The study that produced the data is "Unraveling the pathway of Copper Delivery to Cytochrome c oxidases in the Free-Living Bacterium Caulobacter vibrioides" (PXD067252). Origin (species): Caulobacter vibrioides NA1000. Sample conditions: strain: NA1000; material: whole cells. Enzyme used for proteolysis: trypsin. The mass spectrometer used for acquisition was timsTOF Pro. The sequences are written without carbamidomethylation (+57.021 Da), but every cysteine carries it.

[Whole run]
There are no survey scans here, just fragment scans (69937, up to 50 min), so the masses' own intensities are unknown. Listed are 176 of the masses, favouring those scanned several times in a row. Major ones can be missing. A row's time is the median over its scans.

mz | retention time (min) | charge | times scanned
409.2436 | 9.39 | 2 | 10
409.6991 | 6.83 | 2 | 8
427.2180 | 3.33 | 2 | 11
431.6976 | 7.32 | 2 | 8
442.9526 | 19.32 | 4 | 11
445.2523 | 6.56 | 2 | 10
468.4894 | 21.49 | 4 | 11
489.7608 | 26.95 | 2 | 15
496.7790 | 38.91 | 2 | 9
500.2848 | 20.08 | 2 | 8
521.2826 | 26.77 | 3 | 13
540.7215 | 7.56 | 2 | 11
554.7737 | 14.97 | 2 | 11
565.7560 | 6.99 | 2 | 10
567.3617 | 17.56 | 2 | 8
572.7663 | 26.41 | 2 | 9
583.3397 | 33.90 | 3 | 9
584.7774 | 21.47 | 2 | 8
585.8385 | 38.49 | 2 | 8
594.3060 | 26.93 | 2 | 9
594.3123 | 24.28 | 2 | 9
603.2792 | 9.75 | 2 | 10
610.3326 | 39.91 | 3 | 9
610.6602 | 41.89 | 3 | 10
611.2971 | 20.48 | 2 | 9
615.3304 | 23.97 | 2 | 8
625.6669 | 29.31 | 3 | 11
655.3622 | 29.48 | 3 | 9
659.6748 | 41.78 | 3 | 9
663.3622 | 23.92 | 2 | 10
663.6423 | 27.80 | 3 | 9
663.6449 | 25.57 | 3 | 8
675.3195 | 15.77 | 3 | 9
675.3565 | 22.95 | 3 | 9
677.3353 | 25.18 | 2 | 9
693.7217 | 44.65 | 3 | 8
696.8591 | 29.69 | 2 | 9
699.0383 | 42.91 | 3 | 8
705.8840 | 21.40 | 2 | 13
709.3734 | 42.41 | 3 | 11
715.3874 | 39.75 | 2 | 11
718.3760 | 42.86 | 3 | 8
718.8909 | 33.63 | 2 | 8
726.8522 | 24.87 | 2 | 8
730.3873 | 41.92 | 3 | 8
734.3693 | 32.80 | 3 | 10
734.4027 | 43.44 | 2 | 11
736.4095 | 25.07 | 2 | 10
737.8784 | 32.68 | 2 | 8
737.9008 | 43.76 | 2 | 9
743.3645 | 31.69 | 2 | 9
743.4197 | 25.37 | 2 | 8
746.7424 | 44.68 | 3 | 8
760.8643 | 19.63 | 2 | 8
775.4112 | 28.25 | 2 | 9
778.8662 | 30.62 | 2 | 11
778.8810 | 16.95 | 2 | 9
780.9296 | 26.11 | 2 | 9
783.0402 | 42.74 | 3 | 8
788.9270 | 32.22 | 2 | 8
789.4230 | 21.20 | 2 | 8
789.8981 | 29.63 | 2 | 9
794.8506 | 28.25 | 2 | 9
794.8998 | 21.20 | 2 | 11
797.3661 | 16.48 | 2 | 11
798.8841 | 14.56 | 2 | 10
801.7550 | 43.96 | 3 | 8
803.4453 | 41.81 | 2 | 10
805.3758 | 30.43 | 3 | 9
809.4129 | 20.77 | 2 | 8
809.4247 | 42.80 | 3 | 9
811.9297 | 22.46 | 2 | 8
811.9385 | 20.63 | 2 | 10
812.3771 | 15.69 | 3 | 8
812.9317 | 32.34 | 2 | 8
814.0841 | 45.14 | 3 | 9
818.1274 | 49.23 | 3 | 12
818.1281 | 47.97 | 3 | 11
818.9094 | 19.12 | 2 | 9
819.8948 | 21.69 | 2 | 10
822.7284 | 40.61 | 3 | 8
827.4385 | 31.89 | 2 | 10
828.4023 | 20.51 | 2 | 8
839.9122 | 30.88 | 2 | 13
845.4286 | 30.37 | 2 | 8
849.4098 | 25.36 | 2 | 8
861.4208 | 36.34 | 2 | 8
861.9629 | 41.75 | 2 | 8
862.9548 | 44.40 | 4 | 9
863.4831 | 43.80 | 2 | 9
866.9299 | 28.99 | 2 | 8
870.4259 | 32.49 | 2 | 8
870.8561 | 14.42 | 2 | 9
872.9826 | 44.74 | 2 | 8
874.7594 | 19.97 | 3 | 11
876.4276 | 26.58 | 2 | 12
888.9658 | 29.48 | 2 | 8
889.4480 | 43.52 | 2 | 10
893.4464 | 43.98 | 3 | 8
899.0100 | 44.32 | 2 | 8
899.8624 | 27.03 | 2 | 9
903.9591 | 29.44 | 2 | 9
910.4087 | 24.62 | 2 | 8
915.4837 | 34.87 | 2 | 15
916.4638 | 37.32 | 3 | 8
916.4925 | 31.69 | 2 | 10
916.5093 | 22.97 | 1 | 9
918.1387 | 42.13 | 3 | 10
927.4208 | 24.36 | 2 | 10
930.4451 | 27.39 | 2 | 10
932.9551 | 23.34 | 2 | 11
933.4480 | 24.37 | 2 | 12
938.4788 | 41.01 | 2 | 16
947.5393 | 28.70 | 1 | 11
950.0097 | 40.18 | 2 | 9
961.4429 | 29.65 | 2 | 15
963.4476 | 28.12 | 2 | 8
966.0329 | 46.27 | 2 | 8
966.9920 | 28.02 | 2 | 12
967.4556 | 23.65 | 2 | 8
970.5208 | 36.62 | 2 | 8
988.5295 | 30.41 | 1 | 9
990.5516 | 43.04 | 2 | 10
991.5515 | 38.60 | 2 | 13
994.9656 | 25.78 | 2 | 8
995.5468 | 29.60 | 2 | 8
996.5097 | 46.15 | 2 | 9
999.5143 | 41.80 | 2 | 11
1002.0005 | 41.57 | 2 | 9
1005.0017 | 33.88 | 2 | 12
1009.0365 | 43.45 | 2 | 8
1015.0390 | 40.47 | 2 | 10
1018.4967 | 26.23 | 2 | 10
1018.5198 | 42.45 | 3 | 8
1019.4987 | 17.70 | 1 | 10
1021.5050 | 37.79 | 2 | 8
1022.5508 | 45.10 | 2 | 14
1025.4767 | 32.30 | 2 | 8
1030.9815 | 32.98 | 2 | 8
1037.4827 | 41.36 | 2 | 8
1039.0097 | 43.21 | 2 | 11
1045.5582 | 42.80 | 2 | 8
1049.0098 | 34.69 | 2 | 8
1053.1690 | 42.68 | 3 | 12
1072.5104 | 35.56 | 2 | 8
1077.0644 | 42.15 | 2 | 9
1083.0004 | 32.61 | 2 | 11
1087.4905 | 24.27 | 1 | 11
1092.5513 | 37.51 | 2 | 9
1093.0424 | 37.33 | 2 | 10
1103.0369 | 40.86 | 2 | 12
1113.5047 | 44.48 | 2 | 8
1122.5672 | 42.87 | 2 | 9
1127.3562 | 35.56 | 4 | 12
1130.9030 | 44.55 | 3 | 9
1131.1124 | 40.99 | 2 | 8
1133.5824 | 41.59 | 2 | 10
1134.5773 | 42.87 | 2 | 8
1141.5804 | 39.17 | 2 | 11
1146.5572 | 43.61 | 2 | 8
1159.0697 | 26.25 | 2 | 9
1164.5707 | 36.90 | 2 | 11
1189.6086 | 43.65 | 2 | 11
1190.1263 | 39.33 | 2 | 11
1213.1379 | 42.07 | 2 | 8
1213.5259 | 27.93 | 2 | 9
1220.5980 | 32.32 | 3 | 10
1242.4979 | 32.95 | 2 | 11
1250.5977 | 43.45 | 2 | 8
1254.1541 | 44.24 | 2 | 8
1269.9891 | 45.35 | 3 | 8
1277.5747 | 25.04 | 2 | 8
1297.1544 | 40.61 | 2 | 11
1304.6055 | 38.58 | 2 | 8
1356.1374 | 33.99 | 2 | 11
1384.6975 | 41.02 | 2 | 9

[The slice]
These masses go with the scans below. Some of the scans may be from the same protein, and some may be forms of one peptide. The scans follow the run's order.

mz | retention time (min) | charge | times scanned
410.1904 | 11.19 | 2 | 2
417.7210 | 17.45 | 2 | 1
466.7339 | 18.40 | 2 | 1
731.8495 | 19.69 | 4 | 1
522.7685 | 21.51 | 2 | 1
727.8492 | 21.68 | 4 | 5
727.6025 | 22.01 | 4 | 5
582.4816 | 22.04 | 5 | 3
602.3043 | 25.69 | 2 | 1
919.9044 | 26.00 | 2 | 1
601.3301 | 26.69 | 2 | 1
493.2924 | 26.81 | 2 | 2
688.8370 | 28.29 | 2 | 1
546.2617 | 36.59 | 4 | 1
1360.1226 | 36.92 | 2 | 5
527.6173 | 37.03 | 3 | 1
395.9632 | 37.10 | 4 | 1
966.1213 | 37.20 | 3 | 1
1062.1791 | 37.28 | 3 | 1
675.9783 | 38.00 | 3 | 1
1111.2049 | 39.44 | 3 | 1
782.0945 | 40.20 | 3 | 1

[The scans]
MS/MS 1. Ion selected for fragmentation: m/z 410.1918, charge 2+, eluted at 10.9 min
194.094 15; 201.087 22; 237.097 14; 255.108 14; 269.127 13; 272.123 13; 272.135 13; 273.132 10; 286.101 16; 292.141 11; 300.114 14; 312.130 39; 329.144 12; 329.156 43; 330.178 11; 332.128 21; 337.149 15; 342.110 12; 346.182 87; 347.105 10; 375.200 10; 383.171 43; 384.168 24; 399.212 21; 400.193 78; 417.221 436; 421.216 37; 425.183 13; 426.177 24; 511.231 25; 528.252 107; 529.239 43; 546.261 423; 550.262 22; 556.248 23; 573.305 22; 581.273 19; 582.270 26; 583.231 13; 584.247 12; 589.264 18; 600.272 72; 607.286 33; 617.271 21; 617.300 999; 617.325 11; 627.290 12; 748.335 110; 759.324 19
Fragment ions:
| m/z | ion |
|---|---|
| 346.182 | y3 +GNR |
| 417.221 | y4 +A |
| 546.261 | y5 +E |
| 617.300 | y6 +A |
| 748.335 | y7 +M |
| 272.135 | y2-17 |
| 329.156 | y3-17 |
| 399.212 | y4-18 |
| 400.193 | y4-17 |
| 528.252 | y5-18 |
| 529.239 | y5-17 |
| 600.272 | y6-17 |
| 201.087 | int(AE) |
| 272.123 | int(AEA) |
| 329.144 | int(AEAG) |
| 332.128 | int(MAE) |
Proposed peptide: AMAEAGNR
Estimated confidence: 99%
Other possibilities: nothing close
Protein: 3-oxoacyl-[acyl-carrier-protein] synthase 1 (CCNA_03835, A0A0H3CCM3)

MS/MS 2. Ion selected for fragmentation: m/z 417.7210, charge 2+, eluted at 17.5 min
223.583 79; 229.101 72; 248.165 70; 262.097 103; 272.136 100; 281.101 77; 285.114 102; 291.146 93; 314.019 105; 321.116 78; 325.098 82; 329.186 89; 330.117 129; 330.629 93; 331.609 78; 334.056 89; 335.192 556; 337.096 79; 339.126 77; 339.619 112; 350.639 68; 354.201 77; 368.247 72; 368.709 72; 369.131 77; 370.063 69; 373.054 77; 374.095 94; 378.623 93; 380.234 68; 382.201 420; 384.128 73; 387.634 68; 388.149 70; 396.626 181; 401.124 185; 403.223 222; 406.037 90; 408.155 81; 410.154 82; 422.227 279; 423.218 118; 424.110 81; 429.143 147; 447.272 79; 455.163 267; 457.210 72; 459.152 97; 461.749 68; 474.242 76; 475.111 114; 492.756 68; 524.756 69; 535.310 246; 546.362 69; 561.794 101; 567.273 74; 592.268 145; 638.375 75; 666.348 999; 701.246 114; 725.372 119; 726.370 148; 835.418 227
Fragment ions:
| m/z | ion |
|---|---|
| 248.165 | y2 +TK |
| 335.192 | y3 +S |
| 422.227 | y4 +S |
| 535.310 | y5 +I |
| 666.348 | y6 +M |
| 382.201 | y7^2 +P |
Proposed peptide: APMISSTK
Estimated confidence: 99%
Other possibilities: nothing close
Protein: 3-oxoacyl-[acyl-carrier-protein] synthase 1 (CCNA_03835, A0A0H3CCM3)

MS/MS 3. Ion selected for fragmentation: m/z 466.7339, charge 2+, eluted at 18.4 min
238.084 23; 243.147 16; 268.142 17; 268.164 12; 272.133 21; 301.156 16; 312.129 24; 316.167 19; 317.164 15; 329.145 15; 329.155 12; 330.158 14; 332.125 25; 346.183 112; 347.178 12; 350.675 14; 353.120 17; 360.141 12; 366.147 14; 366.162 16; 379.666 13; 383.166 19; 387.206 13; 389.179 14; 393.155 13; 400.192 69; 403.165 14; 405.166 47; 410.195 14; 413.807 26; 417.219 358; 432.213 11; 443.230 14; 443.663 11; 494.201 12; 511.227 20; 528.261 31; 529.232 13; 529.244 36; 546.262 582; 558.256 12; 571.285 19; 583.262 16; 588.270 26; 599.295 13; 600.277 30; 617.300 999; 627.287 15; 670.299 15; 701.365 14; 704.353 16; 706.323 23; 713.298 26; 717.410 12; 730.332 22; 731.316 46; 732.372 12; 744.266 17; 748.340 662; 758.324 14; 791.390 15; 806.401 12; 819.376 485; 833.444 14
Against scan 1, this peptide measures about 113.08 Da heavier. Shared peaks include scan 1's y3, y4, y5, y6 and y7.
Fragment ions:
| m/z | ion |
|---|---|
| 346.183 | y3 +GNR |
| 417.219 | y4 +A |
| 546.262 | y5 +E |
| 617.300 | y6 +A |
| 748.340 | y7 +M |
| 819.376 | y8 +A |
| 410.195 | y8^2 |
| 316.167 | b3 +LAM |
| 387.206 | b4 +A |
| 272.133 | y2-17 |
| 329.155 | y3-17 |
| 400.192 | y4-17 |
| 529.232 | y5-17 |
| 600.277 | y6-17 |
| 730.332 | y7-18 |
| 731.316 | y7-17 |
| 366.162 | y7-17^2 |
| 329.145 | int(AEAG) |
| 332.125 | int(MAE) |
| 403.165 | int(AMAE) |
Proposed peptide: LAMAEAGNR
Estimated confidence: 99%
Other possibilities: nothing close
Protein: 3-oxoacyl-[acyl-carrier-protein] synthase 1 (CCNA_03835, A0A0H3CCM3)

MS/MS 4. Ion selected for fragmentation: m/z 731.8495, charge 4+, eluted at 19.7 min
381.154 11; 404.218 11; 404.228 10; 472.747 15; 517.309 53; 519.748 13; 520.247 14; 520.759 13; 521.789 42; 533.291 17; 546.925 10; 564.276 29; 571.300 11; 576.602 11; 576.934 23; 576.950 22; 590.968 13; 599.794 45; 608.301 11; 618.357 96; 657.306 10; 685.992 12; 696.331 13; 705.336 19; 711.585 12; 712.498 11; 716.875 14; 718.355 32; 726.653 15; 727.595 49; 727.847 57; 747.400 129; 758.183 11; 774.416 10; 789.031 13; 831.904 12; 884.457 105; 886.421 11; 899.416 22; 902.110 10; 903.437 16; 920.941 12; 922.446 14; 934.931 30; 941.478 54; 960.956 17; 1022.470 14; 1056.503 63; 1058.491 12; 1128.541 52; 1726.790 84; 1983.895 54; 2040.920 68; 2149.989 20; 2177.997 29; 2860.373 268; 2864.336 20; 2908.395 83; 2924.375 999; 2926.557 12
Fragment ions:
| m/z | ion |
|---|---|
| 404.228 | y4 |
| 517.309 | y5 +L |
| 618.357 | y6 +T |
| 747.400 | y7 +E |
| 884.457 | y8 +H |
| 941.478 | y9 +G |
| 1056.503 | y10 +N(deam) |
| 564.276 | y11^2 +A |
| 599.794 | y12^2 +A |
| 657.306 | y13^2 +D |
| 1726.790 | b16 |
| 899.416 | b17^2 +A |
| 934.931 | b18^2 +A |
| 1983.895 | b19 +N(deam) |
| 2040.920 | b20 +G |
| 2177.997 | b21 +H |
| 726.653 | b21^3 |
| 519.748 | y10-18^2 |
| 520.247 | y10-17^2 |
| 705.336 | b13-17^2 |
| 2149.989 | a21 |
| 727.595 | p-17^4 |
| 2924.375 | p |
| 381.154 | int(AN(deam)GH) |
| 727.847 | p-17^4 13C |
Proposed peptide: SM(ox)NNVGRPTRPEAANDAAN(deam)GHETLTGAR
Estimated confidence: 90%
Other possibilities: nothing close
Protein: Probable glycine dehydrogenase (decarboxylating) subunit 2 (gcvPB, A0A0H3CCC5)

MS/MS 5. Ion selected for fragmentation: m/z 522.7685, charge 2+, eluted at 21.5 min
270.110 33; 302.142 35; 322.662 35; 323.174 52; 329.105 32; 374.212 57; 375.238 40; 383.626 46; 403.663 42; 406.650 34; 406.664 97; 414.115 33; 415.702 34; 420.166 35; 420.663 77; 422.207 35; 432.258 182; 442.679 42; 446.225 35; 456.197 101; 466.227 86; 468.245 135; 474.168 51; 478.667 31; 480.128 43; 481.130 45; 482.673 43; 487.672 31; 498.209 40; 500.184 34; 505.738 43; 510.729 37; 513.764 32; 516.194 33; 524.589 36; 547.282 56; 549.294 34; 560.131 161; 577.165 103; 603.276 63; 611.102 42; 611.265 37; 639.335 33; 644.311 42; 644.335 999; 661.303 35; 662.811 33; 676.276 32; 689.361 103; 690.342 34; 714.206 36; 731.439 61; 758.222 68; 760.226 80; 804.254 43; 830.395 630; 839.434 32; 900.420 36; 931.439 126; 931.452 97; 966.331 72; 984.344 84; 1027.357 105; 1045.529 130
Fragment ions:
| m/z | ion |
|---|---|
| 375.238 | y3 +LSR |
| 432.258 | y4 +G |
| 547.282 | y5 +D |
| 644.335 | y6 +P |
| 830.395 | y8 +GE |
| 415.702 | y8^2 |
| 931.452 | y9 +T |
| 466.227 | y9^2 |
| 513.764 | p-18^2 |
| 270.110 | int(PDG) |
Proposed peptide: LTGEPDGLSR
Estimated confidence: 99%
Other possibilities: nothing close
Protein: Oxidoreductase (CCNA_01834, A0A0H3C977)

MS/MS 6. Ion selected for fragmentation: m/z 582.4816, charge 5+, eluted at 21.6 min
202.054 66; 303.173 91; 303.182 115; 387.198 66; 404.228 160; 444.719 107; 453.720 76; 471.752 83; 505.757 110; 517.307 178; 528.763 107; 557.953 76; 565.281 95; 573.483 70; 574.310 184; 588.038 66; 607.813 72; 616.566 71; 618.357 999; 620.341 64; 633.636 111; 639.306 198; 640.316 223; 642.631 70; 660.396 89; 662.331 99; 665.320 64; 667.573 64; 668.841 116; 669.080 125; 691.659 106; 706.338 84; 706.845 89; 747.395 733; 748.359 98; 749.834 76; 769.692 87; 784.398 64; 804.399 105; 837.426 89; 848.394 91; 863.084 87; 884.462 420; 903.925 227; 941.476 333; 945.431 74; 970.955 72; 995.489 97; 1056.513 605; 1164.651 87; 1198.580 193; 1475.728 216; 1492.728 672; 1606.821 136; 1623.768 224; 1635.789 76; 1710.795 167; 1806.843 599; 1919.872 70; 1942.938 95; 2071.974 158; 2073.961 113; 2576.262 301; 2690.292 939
Against scan 4, the neutral mass is about 16.00 Da lighter. The peaks in common include scan 4's y4, y5, y6, y7, y8, y9 and y10. Moved by the same mass: scan 4's b16 to 1710.795.
Fragment ions:
| m/z | ion |
|---|---|
| 303.182 | y3 +GAR |
| 404.228 | y4 +T |
| 517.307 | y5 +L |
| 618.357 | y6 +T |
| 747.395 | y7 +E |
| 884.462 | y8 +H |
| 941.476 | y9 +G |
| 1056.513 | y10 +N(deam) |
| 528.763 | y10^2 |
| 1198.580 | y12 +AA |
| 749.834 | y15^2 +AND |
| 2576.262 | y25 |
| 2690.292 | y26 +N |
| 1710.795 | b16 |
| 387.198 | y4-17 |
Proposed peptide: SMNNVGRPTRPEAANDAAN(deam)GHETLTGAR
Estimated confidence: 90%
Other possibilities: nothing close
Protein: Probable glycine dehydrogenase (decarboxylating) subunit 2 (gcvPB, A0A0H3CCC5)

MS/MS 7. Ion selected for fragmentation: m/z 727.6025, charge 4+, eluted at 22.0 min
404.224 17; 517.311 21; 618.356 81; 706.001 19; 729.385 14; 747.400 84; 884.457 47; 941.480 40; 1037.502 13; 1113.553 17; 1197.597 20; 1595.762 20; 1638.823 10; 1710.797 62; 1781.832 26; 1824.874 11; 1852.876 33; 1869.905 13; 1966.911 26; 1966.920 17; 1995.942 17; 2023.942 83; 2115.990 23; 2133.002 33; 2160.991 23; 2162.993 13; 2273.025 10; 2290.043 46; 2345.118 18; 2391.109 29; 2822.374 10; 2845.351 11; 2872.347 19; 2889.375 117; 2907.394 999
Against scan 6, the neutral mass is about 0.99 Da lighter. The peaks in common include scan 6's b16, y4, y5, y6, y7, y8 and y9. Shifted by that mass: scan 6's y12 to 1197.597.
Fragment ions:
| m/z | ion |
|---|---|
| 404.224 | y4 |
| 517.311 | y5 +L |
| 618.356 | y6 +T |
| 747.400 | y7 +E |
| 884.457 | y8 +H |
| 941.480 | y9 +G |
| 1197.597 | y12 +AAN |
| 1113.553 | b10 |
| 1595.762 | b15 |
| 1710.797 | b16 +D |
| 1781.832 | b17 +A |
| 1852.876 | b18 +A |
| 1966.911 | b19 +N |
| 2023.942 | b20 +G |
| 2160.991 | b21 +H |
| 2290.043 | b22 +E |
| 729.385 | y7-18 |
| 1037.502 | y10-18 |
| 2345.118 | y23-17 |
| 2273.025 | b22-17 |
| 1824.874 | a18 |
| 1995.942 | a20 |
| 2133.002 | a21 |
| 2907.394 | p |
Proposed peptide: SMNNVGRPTRPEAANDAANGHETLTGAR
Estimated confidence: 90%
Other possibilities: nothing close
Protein: Probable glycine dehydrogenase (decarboxylating) subunit 2 (gcvPB, A0A0H3CCC5)

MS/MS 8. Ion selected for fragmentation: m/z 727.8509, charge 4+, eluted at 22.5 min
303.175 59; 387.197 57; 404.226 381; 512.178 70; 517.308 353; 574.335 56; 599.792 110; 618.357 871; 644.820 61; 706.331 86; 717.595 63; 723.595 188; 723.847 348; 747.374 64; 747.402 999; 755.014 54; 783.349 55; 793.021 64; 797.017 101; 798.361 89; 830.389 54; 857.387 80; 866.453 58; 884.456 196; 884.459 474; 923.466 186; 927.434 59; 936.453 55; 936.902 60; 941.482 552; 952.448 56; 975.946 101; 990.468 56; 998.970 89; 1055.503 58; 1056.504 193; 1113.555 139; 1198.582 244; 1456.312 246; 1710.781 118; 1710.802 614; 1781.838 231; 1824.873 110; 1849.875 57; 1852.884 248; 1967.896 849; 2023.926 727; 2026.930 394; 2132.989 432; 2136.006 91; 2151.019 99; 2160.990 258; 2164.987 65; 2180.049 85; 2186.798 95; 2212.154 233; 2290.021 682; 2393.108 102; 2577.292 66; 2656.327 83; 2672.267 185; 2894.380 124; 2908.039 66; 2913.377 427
Same neutral mass as scan 6, in a different charge state. Shared peaks include scan 6's y4, y5, y6, y7, y8, y9, y10 and y12.
Fragment ions:
| m/z | ion |
|---|---|
| 303.175 | y3 +GAR |
| 404.226 | y4 +T |
| 517.308 | y5 +L |
| 618.357 | y6 +T |
| 747.402 | y7 +E |
| 884.459 | y8 +H |
| 941.482 | y9 +G |
| 1056.504 | y10 +N(deam) |
| 1198.582 | y12 +AA |
| 599.792 | y12^2 |
| 644.820 | y25^4 |
| 1113.555 | b10 |
| 1710.802 | b16 |
| 1781.838 | b17 +A |
| 1852.884 | b18 +A |
| 1967.896 | b19 +N(deam) |
| 387.197 | y4-17 |
| 866.453 | y8-18 |
| 923.466 | y9-18 |
| 2132.989 | y21-17 |
| 2672.267 | y26-18 |
| 975.946 | b19-17^2 |
| 1824.873 | a18 |
| 723.595 | p-17^4 |
| 723.847 | p-17^4 13C |
Proposed peptide: SMNNVGRPTRPEAANDAAN(deam)GHETLTGAR
Estimated confidence: 90%
Other possibilities: nothing close
Protein: Probable glycine dehydrogenase (decarboxylating) subunit 2 (gcvPB, A0A0H3CCC5)

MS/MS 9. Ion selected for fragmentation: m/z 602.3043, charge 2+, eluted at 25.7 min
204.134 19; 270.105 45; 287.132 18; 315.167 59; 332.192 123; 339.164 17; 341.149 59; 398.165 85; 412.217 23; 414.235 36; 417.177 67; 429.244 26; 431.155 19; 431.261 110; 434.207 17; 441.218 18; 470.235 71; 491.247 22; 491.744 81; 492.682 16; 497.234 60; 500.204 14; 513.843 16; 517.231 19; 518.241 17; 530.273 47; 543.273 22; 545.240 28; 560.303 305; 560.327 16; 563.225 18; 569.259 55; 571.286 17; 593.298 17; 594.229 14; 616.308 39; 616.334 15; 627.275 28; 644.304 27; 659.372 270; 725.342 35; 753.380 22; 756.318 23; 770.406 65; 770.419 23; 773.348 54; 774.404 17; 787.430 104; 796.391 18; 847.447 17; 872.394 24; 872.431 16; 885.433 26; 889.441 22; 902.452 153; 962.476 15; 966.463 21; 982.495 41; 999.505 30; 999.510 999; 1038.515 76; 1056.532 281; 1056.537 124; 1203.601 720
Fragment ions:
| m/z | ion |
|---|---|
| 204.134 | y2 +GK |
| 332.192 | y3 +Q |
| 431.261 | y4 +V |
| 560.303 | y5 +E |
| 659.372 | y6 +V |
| 787.430 | y7 +Q |
| 902.452 | y8 +D |
| 999.510 | y9 +P |
| 1056.532 | y10 +G |
| 417.177 | b4 |
| 545.240 | b5 +Q |
| 644.304 | b6 +V |
| 773.348 | b7 +E |
| 315.167 | y3-17 |
| 414.235 | y4-17 |
| 543.273 | y5-17 |
| 770.406 | y7-17 |
| 885.433 | y8-17 |
| 491.744 | y9-17^2 |
| 1038.515 | y10-18 |
| 627.275 | b6-17 |
| 756.318 | b7-17 |
| 616.308 | a6 |
| 593.298 | p-18^2 |
| 1203.601 | p |
| 398.165 | int(GPDQ) |
| 569.259 | int(PDQVE) |
Proposed peptide: FGPDQVEVQGK
Estimated confidence: 99%
Other possibilities: nothing close
Protein: LexA repressor (lexA, Q9A724)

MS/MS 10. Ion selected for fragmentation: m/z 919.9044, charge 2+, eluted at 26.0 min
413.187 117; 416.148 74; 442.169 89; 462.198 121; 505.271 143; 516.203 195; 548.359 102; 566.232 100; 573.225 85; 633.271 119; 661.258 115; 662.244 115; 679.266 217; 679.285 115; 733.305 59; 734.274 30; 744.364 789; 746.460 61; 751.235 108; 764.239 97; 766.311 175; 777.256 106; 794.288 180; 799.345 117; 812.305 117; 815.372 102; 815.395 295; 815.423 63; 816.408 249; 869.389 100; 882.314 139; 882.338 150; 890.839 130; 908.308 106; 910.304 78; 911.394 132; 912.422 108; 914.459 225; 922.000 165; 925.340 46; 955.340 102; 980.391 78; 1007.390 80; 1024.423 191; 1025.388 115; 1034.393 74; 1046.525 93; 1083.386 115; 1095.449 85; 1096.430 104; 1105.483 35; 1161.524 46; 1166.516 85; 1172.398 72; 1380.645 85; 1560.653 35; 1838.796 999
Fragment ions:
| m/z | ion |
|---|---|
| 744.364 | y8 |
| 815.395 | y9 +A |
| 914.459 | y10 +V |
| 1380.645 | y14 |
| 516.203 | b6 |
| 679.266 | b7 +Y |
| 794.288 | b8 +D |
| 925.340 | b9 +M |
| 1024.423 | b10 +V |
| 1095.449 | b11 +A |
| 661.258 | b7-18 |
| 662.244 | b7-17 |
| 777.256 | b8-17 |
| 908.308 | b9-17 |
| 1007.390 | b10-17 |
| 911.394 | p-17^2 |
| 1838.796 | p |
Proposed peptide: AANSDGYDMVAPSGEGAAR
Estimated confidence: 90%
Other possibilities: nothing close
Protein: 3-oxoacyl-[acyl-carrier-protein] synthase 1 (CCNA_03835, A0A0H3CCM3)

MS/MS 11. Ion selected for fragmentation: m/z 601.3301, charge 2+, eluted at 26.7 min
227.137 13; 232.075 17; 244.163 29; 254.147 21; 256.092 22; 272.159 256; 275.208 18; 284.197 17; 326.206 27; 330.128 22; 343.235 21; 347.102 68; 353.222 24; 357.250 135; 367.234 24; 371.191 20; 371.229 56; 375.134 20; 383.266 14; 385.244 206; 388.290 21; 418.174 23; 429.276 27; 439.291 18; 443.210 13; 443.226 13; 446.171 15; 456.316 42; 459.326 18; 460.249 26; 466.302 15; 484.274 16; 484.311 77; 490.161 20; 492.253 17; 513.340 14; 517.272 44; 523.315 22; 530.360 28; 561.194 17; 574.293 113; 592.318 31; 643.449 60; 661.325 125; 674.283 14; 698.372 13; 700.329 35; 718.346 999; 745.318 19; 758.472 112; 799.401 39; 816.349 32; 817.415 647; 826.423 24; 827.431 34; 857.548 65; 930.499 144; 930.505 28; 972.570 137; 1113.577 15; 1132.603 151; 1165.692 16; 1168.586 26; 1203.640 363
Fragment ions:
| m/z | ion |
|---|---|
| 460.249 | y4 |
| 517.272 | y5 +G |
| 574.293 | y6 +G |
| 661.325 | y7 +S |
| 718.346 | y8 +G |
| 817.415 | y9 +V |
| 930.499 | y10 +I |
| 272.159 | b3 +TGL |
| 385.244 | b4 +I |
| 484.311 | b5 +V |
| 443.226 | y4-17 |
| 700.329 | y8-18 |
| 799.401 | y9-18 |
| 254.147 | b3-18 |
| 367.234 | b4-18 |
| 466.302 | b5-18 |
| 244.163 | a3 |
| 357.250 | a4 |
| 456.316 | a5 |
| 592.318 | p-18^2 |
| 284.197 | int(GLI) |
| 383.266 | int(GLIV) |
Proposed peptide: TGLIVGSGGPSTR
Estimated confidence: 99%
Other possibilities: nothing close
Protein: 3-oxoacyl-[acyl-carrier-protein] synthase 1 (CCNA_03835, A0A0H3CCM3)
Likely co-fragmented peptide: ACDVDLAALKK/2 at m/z 602.33, with b2 232.075, y2 275.208, b3 347.102, y3 388.290, b4 446.171, y4 459.326, b5 561.194, y6 643.449, b6 674.283, b7 745.318, y7 758.472, b8 816.349, y8 857.548, y9 972.570, y10 1132.603

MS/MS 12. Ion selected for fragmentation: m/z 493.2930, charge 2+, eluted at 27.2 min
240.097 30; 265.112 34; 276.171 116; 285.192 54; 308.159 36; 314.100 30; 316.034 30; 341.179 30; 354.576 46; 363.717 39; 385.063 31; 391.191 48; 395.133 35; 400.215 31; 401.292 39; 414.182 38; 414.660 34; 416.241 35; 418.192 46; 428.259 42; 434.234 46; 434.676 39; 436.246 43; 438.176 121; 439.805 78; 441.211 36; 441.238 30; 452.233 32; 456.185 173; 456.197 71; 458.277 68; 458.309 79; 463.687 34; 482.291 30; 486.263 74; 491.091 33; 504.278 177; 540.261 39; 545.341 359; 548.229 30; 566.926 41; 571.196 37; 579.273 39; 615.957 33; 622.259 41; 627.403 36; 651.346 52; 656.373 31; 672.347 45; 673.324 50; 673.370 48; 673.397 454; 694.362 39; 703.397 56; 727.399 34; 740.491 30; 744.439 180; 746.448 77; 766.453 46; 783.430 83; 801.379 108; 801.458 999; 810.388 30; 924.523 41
Fragment ions:
| m/z | ion |
|---|---|
| 401.292 | y3 +LIR |
| 458.309 | y4 +G |
| 545.341 | y5 +S |
| 673.397 | y6 +Q |
| 744.439 | y7 +A |
| 801.458 | y8 +G |
| 441.238 | b5 |
| 656.373 | y6-17 |
| 727.399 | y7-17 |
| 363.717 | y7-18^2 |
Proposed peptide: ALGAQSGLIR
Estimated confidence: 99%
Other possibilities: nothing close
Protein: Oxidoreductase (CCNA_01834, A0A0H3C977)

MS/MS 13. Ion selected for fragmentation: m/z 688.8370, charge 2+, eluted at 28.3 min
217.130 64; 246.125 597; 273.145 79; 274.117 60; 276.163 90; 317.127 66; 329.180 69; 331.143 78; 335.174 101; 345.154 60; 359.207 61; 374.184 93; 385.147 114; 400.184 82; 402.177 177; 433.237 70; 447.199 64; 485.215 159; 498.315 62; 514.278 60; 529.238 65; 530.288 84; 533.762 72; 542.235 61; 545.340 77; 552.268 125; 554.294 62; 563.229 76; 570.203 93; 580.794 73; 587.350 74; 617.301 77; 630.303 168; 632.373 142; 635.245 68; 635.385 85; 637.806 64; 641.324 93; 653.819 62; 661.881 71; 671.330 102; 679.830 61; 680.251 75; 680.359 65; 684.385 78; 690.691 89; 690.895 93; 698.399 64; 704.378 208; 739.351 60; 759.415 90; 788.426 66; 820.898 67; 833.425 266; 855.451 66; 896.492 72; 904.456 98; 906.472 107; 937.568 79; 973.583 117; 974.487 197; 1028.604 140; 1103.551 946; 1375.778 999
Fragment ions:
| m/z | ion |
|---|---|
| 335.174 | y3 +MGK |
| 704.378 | y6 +QIQ |
| 833.425 | y7 +E |
| 904.456 | y8 +A |
| 1103.551 | y11 +GAA |
| 552.268 | y11^2 |
| 274.117 | b2 +CI |
| 331.143 | b3 +G |
| 402.177 | b4 +A |
| 246.125 | a2 |
| 374.184 | a4 |
| 679.830 | p-18^2 |
| 317.127 | int(QMG) |
| 400.184 | int(AAEQ) |
Proposed peptide: CIGAAAEQIQMGK
Estimated confidence: 99%
Other possibilities: nothing close
Protein: 3-oxoacyl-[acyl-carrier-protein] synthase 1 (CCNA_03835, A0A0H3CCM3)

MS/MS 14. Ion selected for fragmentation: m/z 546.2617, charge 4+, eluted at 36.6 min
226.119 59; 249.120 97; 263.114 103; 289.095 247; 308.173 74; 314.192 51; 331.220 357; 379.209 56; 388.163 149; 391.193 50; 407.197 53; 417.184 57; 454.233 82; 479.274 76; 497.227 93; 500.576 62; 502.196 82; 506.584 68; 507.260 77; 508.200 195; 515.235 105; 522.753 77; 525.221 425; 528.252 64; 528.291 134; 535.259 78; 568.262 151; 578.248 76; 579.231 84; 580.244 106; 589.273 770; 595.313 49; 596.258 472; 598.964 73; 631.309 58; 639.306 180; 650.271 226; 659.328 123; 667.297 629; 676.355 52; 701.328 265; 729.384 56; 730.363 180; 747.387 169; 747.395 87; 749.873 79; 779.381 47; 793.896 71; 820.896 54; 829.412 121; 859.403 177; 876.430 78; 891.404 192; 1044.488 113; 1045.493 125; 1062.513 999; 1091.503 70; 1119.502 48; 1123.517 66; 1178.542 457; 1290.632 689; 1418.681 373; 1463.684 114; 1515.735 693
Fragment ions:
| m/z | ion |
|---|---|
| 331.220 | y2 +RR |
| 676.355 | y5 +MVD |
| 226.119 | y5^3 |
| 747.395 | y6 +A |
| 876.430 | y7 +E |
| 1062.513 | y8 +W |
| 589.273 | y9^2 +D |
| 1290.632 | y10 +I |
| 1418.681 | y11 +Q |
| 1515.735 | y12 +P |
| 793.896 | y13^2 +A |
| 829.412 | y14^2 +A |
| 598.964 | y15^3 +H |
| 289.095 | b2 +CQ |
| 388.163 | b3 +V |
| 525.221 | b4 +H |
| 263.114 | b4^2 |
| 596.258 | b5 +A |
| 667.297 | b6 +A |
| 314.192 | y2-17 |
| 528.291 | y4-17 |
| 659.328 | y5-17 |
| 729.384 | y6-18 |
| 730.363 | y6-17 |
| 859.403 | y7-17 |
| 1044.488 | y8-18 |
| 1045.493 | y8-17 |
| 522.753 | y8-18^2 |
| 701.328 | y11-17^2 |
| 820.896 | y14-17^2 |
| 508.200 | b4-17 |
| 578.248 | b5-18 |
| 579.231 | b5-17 |
| 650.271 | b6-17 |
| 497.227 | a4 |
| 568.262 | a5 |
| 639.306 | a6 |
| 308.173 | int(VHA) |
| 379.209 | int(VHAA) |
Proposed peptide: CQVHAAPQIDWEAMVDRR
Estimated confidence: 99%
Other possibilities: nothing close
Protein: 3-oxoacyl-[acyl-carrier-protein] synthase 1 (CCNA_03835, A0A0H3CCM3)

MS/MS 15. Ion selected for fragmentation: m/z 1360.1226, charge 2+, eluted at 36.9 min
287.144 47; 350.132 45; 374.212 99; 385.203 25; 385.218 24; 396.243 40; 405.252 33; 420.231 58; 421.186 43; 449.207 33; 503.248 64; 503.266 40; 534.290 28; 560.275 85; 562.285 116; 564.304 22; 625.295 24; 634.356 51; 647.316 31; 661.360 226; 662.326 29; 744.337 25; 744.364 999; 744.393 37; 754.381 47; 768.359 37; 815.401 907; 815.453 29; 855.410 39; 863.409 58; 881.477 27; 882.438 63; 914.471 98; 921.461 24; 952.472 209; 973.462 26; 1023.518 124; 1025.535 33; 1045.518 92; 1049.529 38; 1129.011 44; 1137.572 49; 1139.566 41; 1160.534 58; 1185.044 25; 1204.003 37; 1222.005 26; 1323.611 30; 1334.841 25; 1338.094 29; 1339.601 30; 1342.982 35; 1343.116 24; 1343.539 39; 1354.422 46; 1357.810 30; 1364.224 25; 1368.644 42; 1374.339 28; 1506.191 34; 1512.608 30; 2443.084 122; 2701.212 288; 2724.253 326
Against scan 10, the neutral mass is about 880.44 Da heavier. Recurring here: scan 10's y8, y9 and y10.
Fragment ions:
| m/z | ion |
|---|---|
| 374.212 | y4 |
| 503.266 | y5 +E |
| 560.275 | y6 +G |
| 647.316 | y7 +S |
| 744.364 | y8 +P |
| 815.401 | y9 +A |
| 914.471 | y10 +V |
| 1045.518 | y11 +M |
| 1160.534 | y12 +D |
| 1323.611 | y13 +Y |
| 1129.011 | y23^2 |
| 2443.084 | y25 +GE |
| 562.285 | b5 |
| 661.360 | b6 +V |
| 952.472 | b9 +GYA |
| 1023.518 | b10 +A |
| 1137.572 | b11 +N |
| 1339.601 | b13 +SD |
| 1185.044 | y24-17^2 |
| 534.290 | a5 |
| 350.132 | int(YGE) |
| 449.207 | int(YGEV) |
Proposed peptide: IYGEVVGYAANSDGYDMVAPSGEGAAR
Estimated confidence: 99%
Other possibilities: nothing close
Protein: 3-oxoacyl-[acyl-carrier-protein] synthase 1 (CCNA_03835, A0A0H3CCM3)

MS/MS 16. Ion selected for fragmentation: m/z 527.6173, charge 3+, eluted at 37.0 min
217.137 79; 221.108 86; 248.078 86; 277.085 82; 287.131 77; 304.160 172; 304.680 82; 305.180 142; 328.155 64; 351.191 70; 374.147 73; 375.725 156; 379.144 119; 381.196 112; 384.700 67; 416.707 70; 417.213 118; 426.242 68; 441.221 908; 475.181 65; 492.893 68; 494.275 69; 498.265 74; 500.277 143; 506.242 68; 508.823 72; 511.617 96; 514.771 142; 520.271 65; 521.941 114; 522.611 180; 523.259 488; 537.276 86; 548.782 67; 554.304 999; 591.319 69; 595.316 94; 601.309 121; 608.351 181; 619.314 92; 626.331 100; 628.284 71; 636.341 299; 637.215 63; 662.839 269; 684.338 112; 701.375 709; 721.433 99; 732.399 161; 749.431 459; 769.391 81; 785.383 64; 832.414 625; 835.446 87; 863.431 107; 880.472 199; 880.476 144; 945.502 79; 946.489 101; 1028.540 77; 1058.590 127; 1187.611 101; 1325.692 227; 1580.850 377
Fragment ions:
| m/z | ion |
|---|---|
| 304.160 | y2 +ER |
| 441.221 | y3 +H |
| 554.304 | y4 +I |
| 701.375 | y5 +F |
| 351.191 | y5^2 |
| 832.414 | y6 +M |
| 416.707 | y6^2 |
| 945.502 | y7 +L |
| 1058.590 | y8 +L |
| 1187.611 | y9 +E |
| 662.839 | y10^2 +H |
| 523.259 | b4 |
| 636.341 | b5 +L |
| 749.431 | b6 +L |
| 880.472 | b7 +M |
| 287.131 | y2-17 |
| 537.276 | y4-17 |
| 684.338 | y5-17 |
| 506.242 | b4-17 |
| 619.314 | b5-17 |
| 732.399 | b6-17 |
| 863.431 | b7-17 |
| 608.351 | a5 |
| 721.433 | a6 |
| 521.941 | p-17^3 |
Proposed peptide: KQHELLMFIHER
Estimated confidence: 99%
Other possibilities: nothing close
Protein: LexA repressor (lexA, Q9A724)

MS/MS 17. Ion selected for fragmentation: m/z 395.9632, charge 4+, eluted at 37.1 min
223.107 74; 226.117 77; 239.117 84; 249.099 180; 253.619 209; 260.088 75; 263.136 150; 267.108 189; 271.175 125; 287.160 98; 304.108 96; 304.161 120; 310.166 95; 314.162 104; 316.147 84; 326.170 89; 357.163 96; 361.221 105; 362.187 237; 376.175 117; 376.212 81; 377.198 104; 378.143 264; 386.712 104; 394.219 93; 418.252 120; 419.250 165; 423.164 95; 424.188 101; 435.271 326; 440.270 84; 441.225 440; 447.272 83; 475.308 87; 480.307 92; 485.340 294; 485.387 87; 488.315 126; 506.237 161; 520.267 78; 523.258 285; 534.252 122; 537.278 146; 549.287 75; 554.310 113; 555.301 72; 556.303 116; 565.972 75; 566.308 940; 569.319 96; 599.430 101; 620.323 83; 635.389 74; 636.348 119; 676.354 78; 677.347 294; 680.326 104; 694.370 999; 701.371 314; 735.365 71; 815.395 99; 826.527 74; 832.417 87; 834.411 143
The same neutral mass as scan 16, in a different charge state and at about the same time. The peaks in common include that scan's b4, b5, y2, y3, y4, y5 and y6.
Fragment ions:
| m/z | ion |
|---|---|
| 304.161 | y2 +ER |
| 441.225 | y3 +H |
| 554.310 | y4 +I |
| 701.371 | y5 +F |
| 832.417 | y6 +M |
| 394.219 | b3 +KQH |
| 523.258 | b4 +E |
| 636.348 | b5 +L |
| 424.188 | y3-17 |
| 537.278 | y4-17 |
| 815.395 | y6-17 |
| 376.212 | b3-18 |
| 377.198 | b3-17 |
| 506.237 | b4-17 |
| 253.619 | b4-17^2 |
| 310.166 | b5-17^2 |
Proposed peptide: KQHELLMFIHER
Estimated confidence: 99%
Other possibilities: nothing close
Protein: LexA repressor (lexA, Q9A724)

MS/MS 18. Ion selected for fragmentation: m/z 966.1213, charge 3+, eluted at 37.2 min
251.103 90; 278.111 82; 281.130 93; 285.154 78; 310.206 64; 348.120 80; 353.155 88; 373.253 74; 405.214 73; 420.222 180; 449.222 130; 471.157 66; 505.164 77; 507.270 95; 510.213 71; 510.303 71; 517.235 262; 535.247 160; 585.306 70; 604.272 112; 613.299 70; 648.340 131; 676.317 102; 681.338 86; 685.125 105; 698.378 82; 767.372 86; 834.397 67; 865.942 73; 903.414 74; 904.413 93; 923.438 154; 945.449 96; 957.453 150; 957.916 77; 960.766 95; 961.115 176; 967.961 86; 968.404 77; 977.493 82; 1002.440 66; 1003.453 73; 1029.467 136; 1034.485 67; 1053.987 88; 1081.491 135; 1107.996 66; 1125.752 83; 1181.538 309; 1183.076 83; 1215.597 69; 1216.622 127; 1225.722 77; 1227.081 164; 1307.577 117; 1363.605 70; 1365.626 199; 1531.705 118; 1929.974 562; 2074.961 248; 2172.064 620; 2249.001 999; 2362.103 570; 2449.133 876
Fragment ions:
| m/z | ion |
|---|---|
| 1216.622 | y12 |
| 1002.440 | y19^2 |
| 2074.961 | y20 +A |
| 1081.491 | y21^2 +S |
| 2249.001 | y22 +S |
| 2362.103 | y23 +I |
| 1181.538 | y23^2 |
| 2449.133 | y24 +S |
| 1363.605 | y26^2 +NY |
| 285.154 | b3 +GIN |
| 535.247 | b5 +YS |
| 648.340 | b6 +I |
| 1029.467 | y20-17^2 |
| 517.235 | b5-18 |
| 1365.626 | b14-18 |
| 251.103 | int(YS) |
| 278.111 | int(NY) |
Proposed peptide: GINYSISSACATSAHCIGAAAEQIQMGK
Estimated confidence: 90%
Other possibilities: nothing close
Protein: 3-oxoacyl-[acyl-carrier-protein] synthase 1 (CCNA_03835, A0A0H3CCM3)

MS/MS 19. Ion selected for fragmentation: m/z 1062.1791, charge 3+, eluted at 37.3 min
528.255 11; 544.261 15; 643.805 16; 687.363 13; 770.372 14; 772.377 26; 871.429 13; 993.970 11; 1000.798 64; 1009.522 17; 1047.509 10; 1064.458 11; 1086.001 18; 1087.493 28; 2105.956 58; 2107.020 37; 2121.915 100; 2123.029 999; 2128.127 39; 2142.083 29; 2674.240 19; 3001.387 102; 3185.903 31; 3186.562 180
Fragment ions:
| m/z | ion |
|---|---|
| 528.255 | y4 |
| 770.372 | y6 +EL |
| 871.429 | y7 +T |
| 1087.493 | y9 +SE |
| 544.261 | y9^2 |
| 2674.240 | y24 |
Proposed peptide: LAPGTAYAHIAM(ox)EQAIADSGLSETELSHER
Estimated confidence: 30%
Other possibilities: LAPGTAYAHIAM(ox)EQAIADSGLSETEISHER, 30%
Protein: 3-oxoacyl-[acyl-carrier-protein] synthase 1 (CCNA_03835, A0A0H3CCM3), if the peptide is right

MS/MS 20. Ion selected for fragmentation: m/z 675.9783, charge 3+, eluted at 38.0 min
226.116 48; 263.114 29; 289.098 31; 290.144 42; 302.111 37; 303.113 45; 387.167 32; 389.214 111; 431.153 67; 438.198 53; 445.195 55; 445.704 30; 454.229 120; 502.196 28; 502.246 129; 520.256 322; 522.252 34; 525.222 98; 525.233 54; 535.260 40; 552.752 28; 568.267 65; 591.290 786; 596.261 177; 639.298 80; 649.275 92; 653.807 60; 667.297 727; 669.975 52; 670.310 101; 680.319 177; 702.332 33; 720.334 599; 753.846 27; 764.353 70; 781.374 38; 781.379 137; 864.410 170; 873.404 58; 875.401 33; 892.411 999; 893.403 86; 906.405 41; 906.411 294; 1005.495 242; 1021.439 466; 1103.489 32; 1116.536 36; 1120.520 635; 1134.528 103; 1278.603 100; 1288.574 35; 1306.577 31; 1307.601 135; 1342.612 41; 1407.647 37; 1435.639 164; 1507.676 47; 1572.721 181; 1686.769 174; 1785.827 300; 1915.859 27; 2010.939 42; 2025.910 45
Compared with scan 14, the neutral mass is about 156.10 Da lighter. Shared peaks include that scan's b2, b4, b4^2, b5 and b6. Moved by the same mass: scan 14's y5 to 520.256 (y4 here), y6 to 591.290 (y5 here), y7 to 720.334 (y6 here), y8 to 906.411 (y7 here), y10 to 1134.528 (y9 here).
Fragment ions:
| m/z | ion |
|---|---|
| 290.144 | y2 +DR |
| 389.214 | y3 +V |
| 520.256 | y4 +M |
| 591.290 | y5 +A |
| 720.334 | y6 +E |
| 906.411 | y7 +W |
| 1021.439 | y8 +D |
| 1134.528 | y9 +I |
| 680.319 | y11^2 +PQ |
| 289.098 | b2 +CQ |
| 525.222 | b4 +VH |
| 263.114 | b4^2 |
| 596.261 | b5 +A |
| 667.297 | b6 +A |
| 764.353 | b7 +P |
| 892.411 | b8 +Q |
| 1005.495 | b9 +I |
| 1120.520 | b10 +D |
| 1306.577 | b11 +W |
| 653.807 | b11^2 |
| 1435.639 | b12 +E |
| 753.846 | b13^2 +A |
| 502.246 | y4-18 |
| 702.332 | y6-18 |
| 445.195 | y7-17^2 |
| 1342.612 | y11-17 |
| 649.275 | b6-18 |
| 438.198 | b8-17^2 |
| 1103.489 | b10-17 |
| 1288.574 | b11-18 |
| 568.267 | a5 |
| 639.298 | a6 |
| 864.410 | a8 |
| 1278.603 | a11 |
| 1407.647 | a12 |
| 669.975 | p-18^3 |
| 670.310 | p-17^3 |
| 226.116 | int(PQ) |
| 302.111 | int(DW) |
| 387.167 | int(WEA) |
| 431.153 | int(DWE) |
| 454.229 | int(PQID) |
| 502.196 | int(DWEA) |
Proposed peptide: CQVHAAPQIDWEAMVDR
Estimated confidence: 99%
Other possibilities: nothing close
Protein: 3-oxoacyl-[acyl-carrier-protein] synthase 1 (CCNA_03835, A0A0H3CCM3)

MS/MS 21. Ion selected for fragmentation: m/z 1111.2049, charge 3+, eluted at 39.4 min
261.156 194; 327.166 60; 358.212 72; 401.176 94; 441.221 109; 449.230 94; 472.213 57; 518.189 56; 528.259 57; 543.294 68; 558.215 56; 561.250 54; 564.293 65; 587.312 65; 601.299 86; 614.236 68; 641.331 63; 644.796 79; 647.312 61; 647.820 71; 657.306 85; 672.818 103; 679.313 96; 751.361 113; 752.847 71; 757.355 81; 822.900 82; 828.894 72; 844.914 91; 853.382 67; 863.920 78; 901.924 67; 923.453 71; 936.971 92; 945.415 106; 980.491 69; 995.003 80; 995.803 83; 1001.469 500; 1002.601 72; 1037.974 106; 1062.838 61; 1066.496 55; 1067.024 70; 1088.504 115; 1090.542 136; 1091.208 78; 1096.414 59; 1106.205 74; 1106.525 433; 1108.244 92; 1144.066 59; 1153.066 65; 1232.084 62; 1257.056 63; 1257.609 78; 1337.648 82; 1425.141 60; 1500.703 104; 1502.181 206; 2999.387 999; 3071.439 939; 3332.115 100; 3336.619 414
Fragment ions:
| m/z | ion |
|---|---|
| 441.221 | y3 +HER |
| 528.259 | y4 +S |
| 641.331 | y5 +L |
| 1257.609 | y11 |
| 672.818 | y12^2 +S |
| 1337.648 | y24^2 |
| 1500.703 | y28^2 |
| 3071.439 | y29 +A |
| 261.156 | b2 +FL |
| 587.312 | b6 |
| 844.914 | b16^2 |
| 936.971 | b18^2 +IA |
| 1066.496 | b21^2 +DSG |
| 757.355 | y14-17^2 |
| 327.166 | int(APGT) |
Proposed peptide: FLAPGTAYAHIAM(ox)EQAIADSGLSETELSHER
Estimated confidence: 45%
Other possibilities: FLAPGTAYAHIAM(ox)EQAIADSGLSETEISHER, 45%
Protein: 3-oxoacyl-[acyl-carrier-protein] synthase 1 (CCNA_03835, A0A0H3CCM3)

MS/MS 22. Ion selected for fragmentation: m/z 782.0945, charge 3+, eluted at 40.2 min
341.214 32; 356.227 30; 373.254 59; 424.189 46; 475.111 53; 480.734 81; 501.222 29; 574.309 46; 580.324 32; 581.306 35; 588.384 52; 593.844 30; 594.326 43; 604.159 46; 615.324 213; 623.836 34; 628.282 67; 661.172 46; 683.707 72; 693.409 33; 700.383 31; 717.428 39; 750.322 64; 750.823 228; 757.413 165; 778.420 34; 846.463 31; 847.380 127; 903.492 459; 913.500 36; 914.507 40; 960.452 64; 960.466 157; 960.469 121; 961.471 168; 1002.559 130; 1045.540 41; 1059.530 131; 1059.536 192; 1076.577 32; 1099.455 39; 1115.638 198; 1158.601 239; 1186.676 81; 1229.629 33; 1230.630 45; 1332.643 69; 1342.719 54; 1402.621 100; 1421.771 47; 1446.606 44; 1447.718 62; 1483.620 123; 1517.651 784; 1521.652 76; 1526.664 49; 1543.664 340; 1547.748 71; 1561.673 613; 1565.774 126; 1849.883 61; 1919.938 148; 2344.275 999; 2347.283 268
Fragment ions:
| m/z | ion |
|---|---|
| 588.384 | y5 |
| 717.428 | y6 +E |
| 846.463 | y7 +E |
| 903.492 | y8 +G |
| 1002.559 | y9 +V |
| 1115.638 | y10 +L |
| 1186.676 | y11 +A |
| 593.844 | y11^2 |
| 847.380 | b9 |
| 424.189 | b9^2 |
| 960.466 | b10 +I |
| 480.734 | b10^2 |
| 1059.530 | b11 +V |
| 1158.601 | b12 +V |
| 1229.629 | b13 +A |
| 615.324 | b13^2 |
| 1342.719 | b14 +L |
| 1076.577 | b22-18^2 |
| 2344.275 | p |
| 961.471 | b10 13C |
| 1230.630 | b13 13C |
Proposed peptide: KGDTATSGEIVVALVGEEATLKR
Estimated confidence: 90%
Other possibilities: nothing close
Protein: LexA repressor (lexA, Q9A724)

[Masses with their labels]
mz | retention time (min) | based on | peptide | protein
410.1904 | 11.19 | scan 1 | AMAEAGNR | 3-oxoacyl-[acyl-carrier-protein] synthase 1 (A0A0H3CCM3)
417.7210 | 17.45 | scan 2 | APMISSTK | 3-oxoacyl-[acyl-carrier-protein] synthase 1 (A0A0H3CCM3)
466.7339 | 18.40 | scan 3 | LAMAEAGNR | 3-oxoacyl-[acyl-carrier-protein] synthase 1 (A0A0H3CCM3)
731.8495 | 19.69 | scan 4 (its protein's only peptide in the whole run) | SM(ox)NNVGRPTRPEAANDAAN(deam)GHETLTGAR | gcvPB (rests on one peptide)
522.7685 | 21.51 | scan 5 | LTGEPDGLSR | Oxidoreductase (A0A0H3C977)
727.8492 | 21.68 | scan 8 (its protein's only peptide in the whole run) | SMNNVGRPTRPEAANDAAN(deam)GHETLTGAR | gcvPB (rests on one peptide)
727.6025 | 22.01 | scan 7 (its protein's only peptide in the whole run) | SMNNVGRPTRPEAANDAANGHETLTGAR | gcvPB (rests on one peptide)
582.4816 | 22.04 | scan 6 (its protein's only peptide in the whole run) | SMNNVGRPTRPEAANDAAN(deam)GHETLTGAR | gcvPB (rests on one peptide)
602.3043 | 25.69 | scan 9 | FGPDQVEVQGK | lexA
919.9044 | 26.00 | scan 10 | AANSDGYDMVAPSGEGAAR | 3-oxoacyl-[acyl-carrier-protein] synthase 1 (A0A0H3CCM3)
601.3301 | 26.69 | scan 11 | TGLIVGSGGPSTR | 3-oxoacyl-[acyl-carrier-protein] synthase 1 (A0A0H3CCM3)
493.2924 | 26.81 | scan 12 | ALGAQSGLIR | Oxidoreductase (A0A0H3C977)
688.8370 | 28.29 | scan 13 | CIGAAAEQIQMGK | 3-oxoacyl-[acyl-carrier-protein] synthase 1 (A0A0H3CCM3)
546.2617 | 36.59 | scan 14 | CQVHAAPQIDWEAMVDRR | 3-oxoacyl-[acyl-carrier-protein] synthase 1 (A0A0H3CCM3)
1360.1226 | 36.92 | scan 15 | IYGEVVGYAANSDGYDMVAPSGEGAAR | 3-oxoacyl-[acyl-carrier-protein] synthase 1 (A0A0H3CCM3)
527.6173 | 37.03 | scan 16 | KQHELLMFIHER | lexA
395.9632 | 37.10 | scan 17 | KQHELLMFIHER | lexA
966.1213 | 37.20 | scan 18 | GINYSISSACATSAHCIGAAAEQIQMGK | 3-oxoacyl-[acyl-carrier-protein] synthase 1 (A0A0H3CCM3)
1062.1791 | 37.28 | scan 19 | LAPGTAYAHIAM(ox)EQAIADSGLSETELSHER (only a guess) | 3-oxoacyl-[acyl-carrier-protein] synthase 1 (A0A0H3CCM3), if the peptide is right
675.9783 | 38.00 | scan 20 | CQVHAAPQIDWEAMVDR | 3-oxoacyl-[acyl-carrier-protein] synthase 1 (A0A0H3CCM3)
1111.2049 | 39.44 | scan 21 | FLAPGTAYAHIAM(ox)EQAIADSGLSETELSHER (I or L uncertain) | 3-oxoacyl-[acyl-carrier-protein] synthase 1 (A0A0H3CCM3)
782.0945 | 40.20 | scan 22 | KGDTATSGEIVVALVGEEATLKR | lexA

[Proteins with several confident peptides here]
- Scans 1, 2, 3, 10, 11, 13, 14, 15, 18, 20 and 21: 11 peptides of 3-oxoacyl-[acyl-carrier-protein] synthase 1 (CCNA_03835, A0A0H3CCM3). These scans cover residues 46-63, 67-110, 152-179, 251-277, 281-289 and 320-327 of its 403 residues. Scan 19 may belong here too.
- Scans 5 and 12: 2 peptides of Oxidoreductase (CCNA_01834, A0A0H3C977). These scans cover residues 172-181 and 296-305 of its 840 residues.
- Scans 9, 16, 17 and 22: 3 peptides of LexA repressor (lexA, Q9A724). These scans cover residues 5-16, 171-193 and 215-225 of its 234 residues.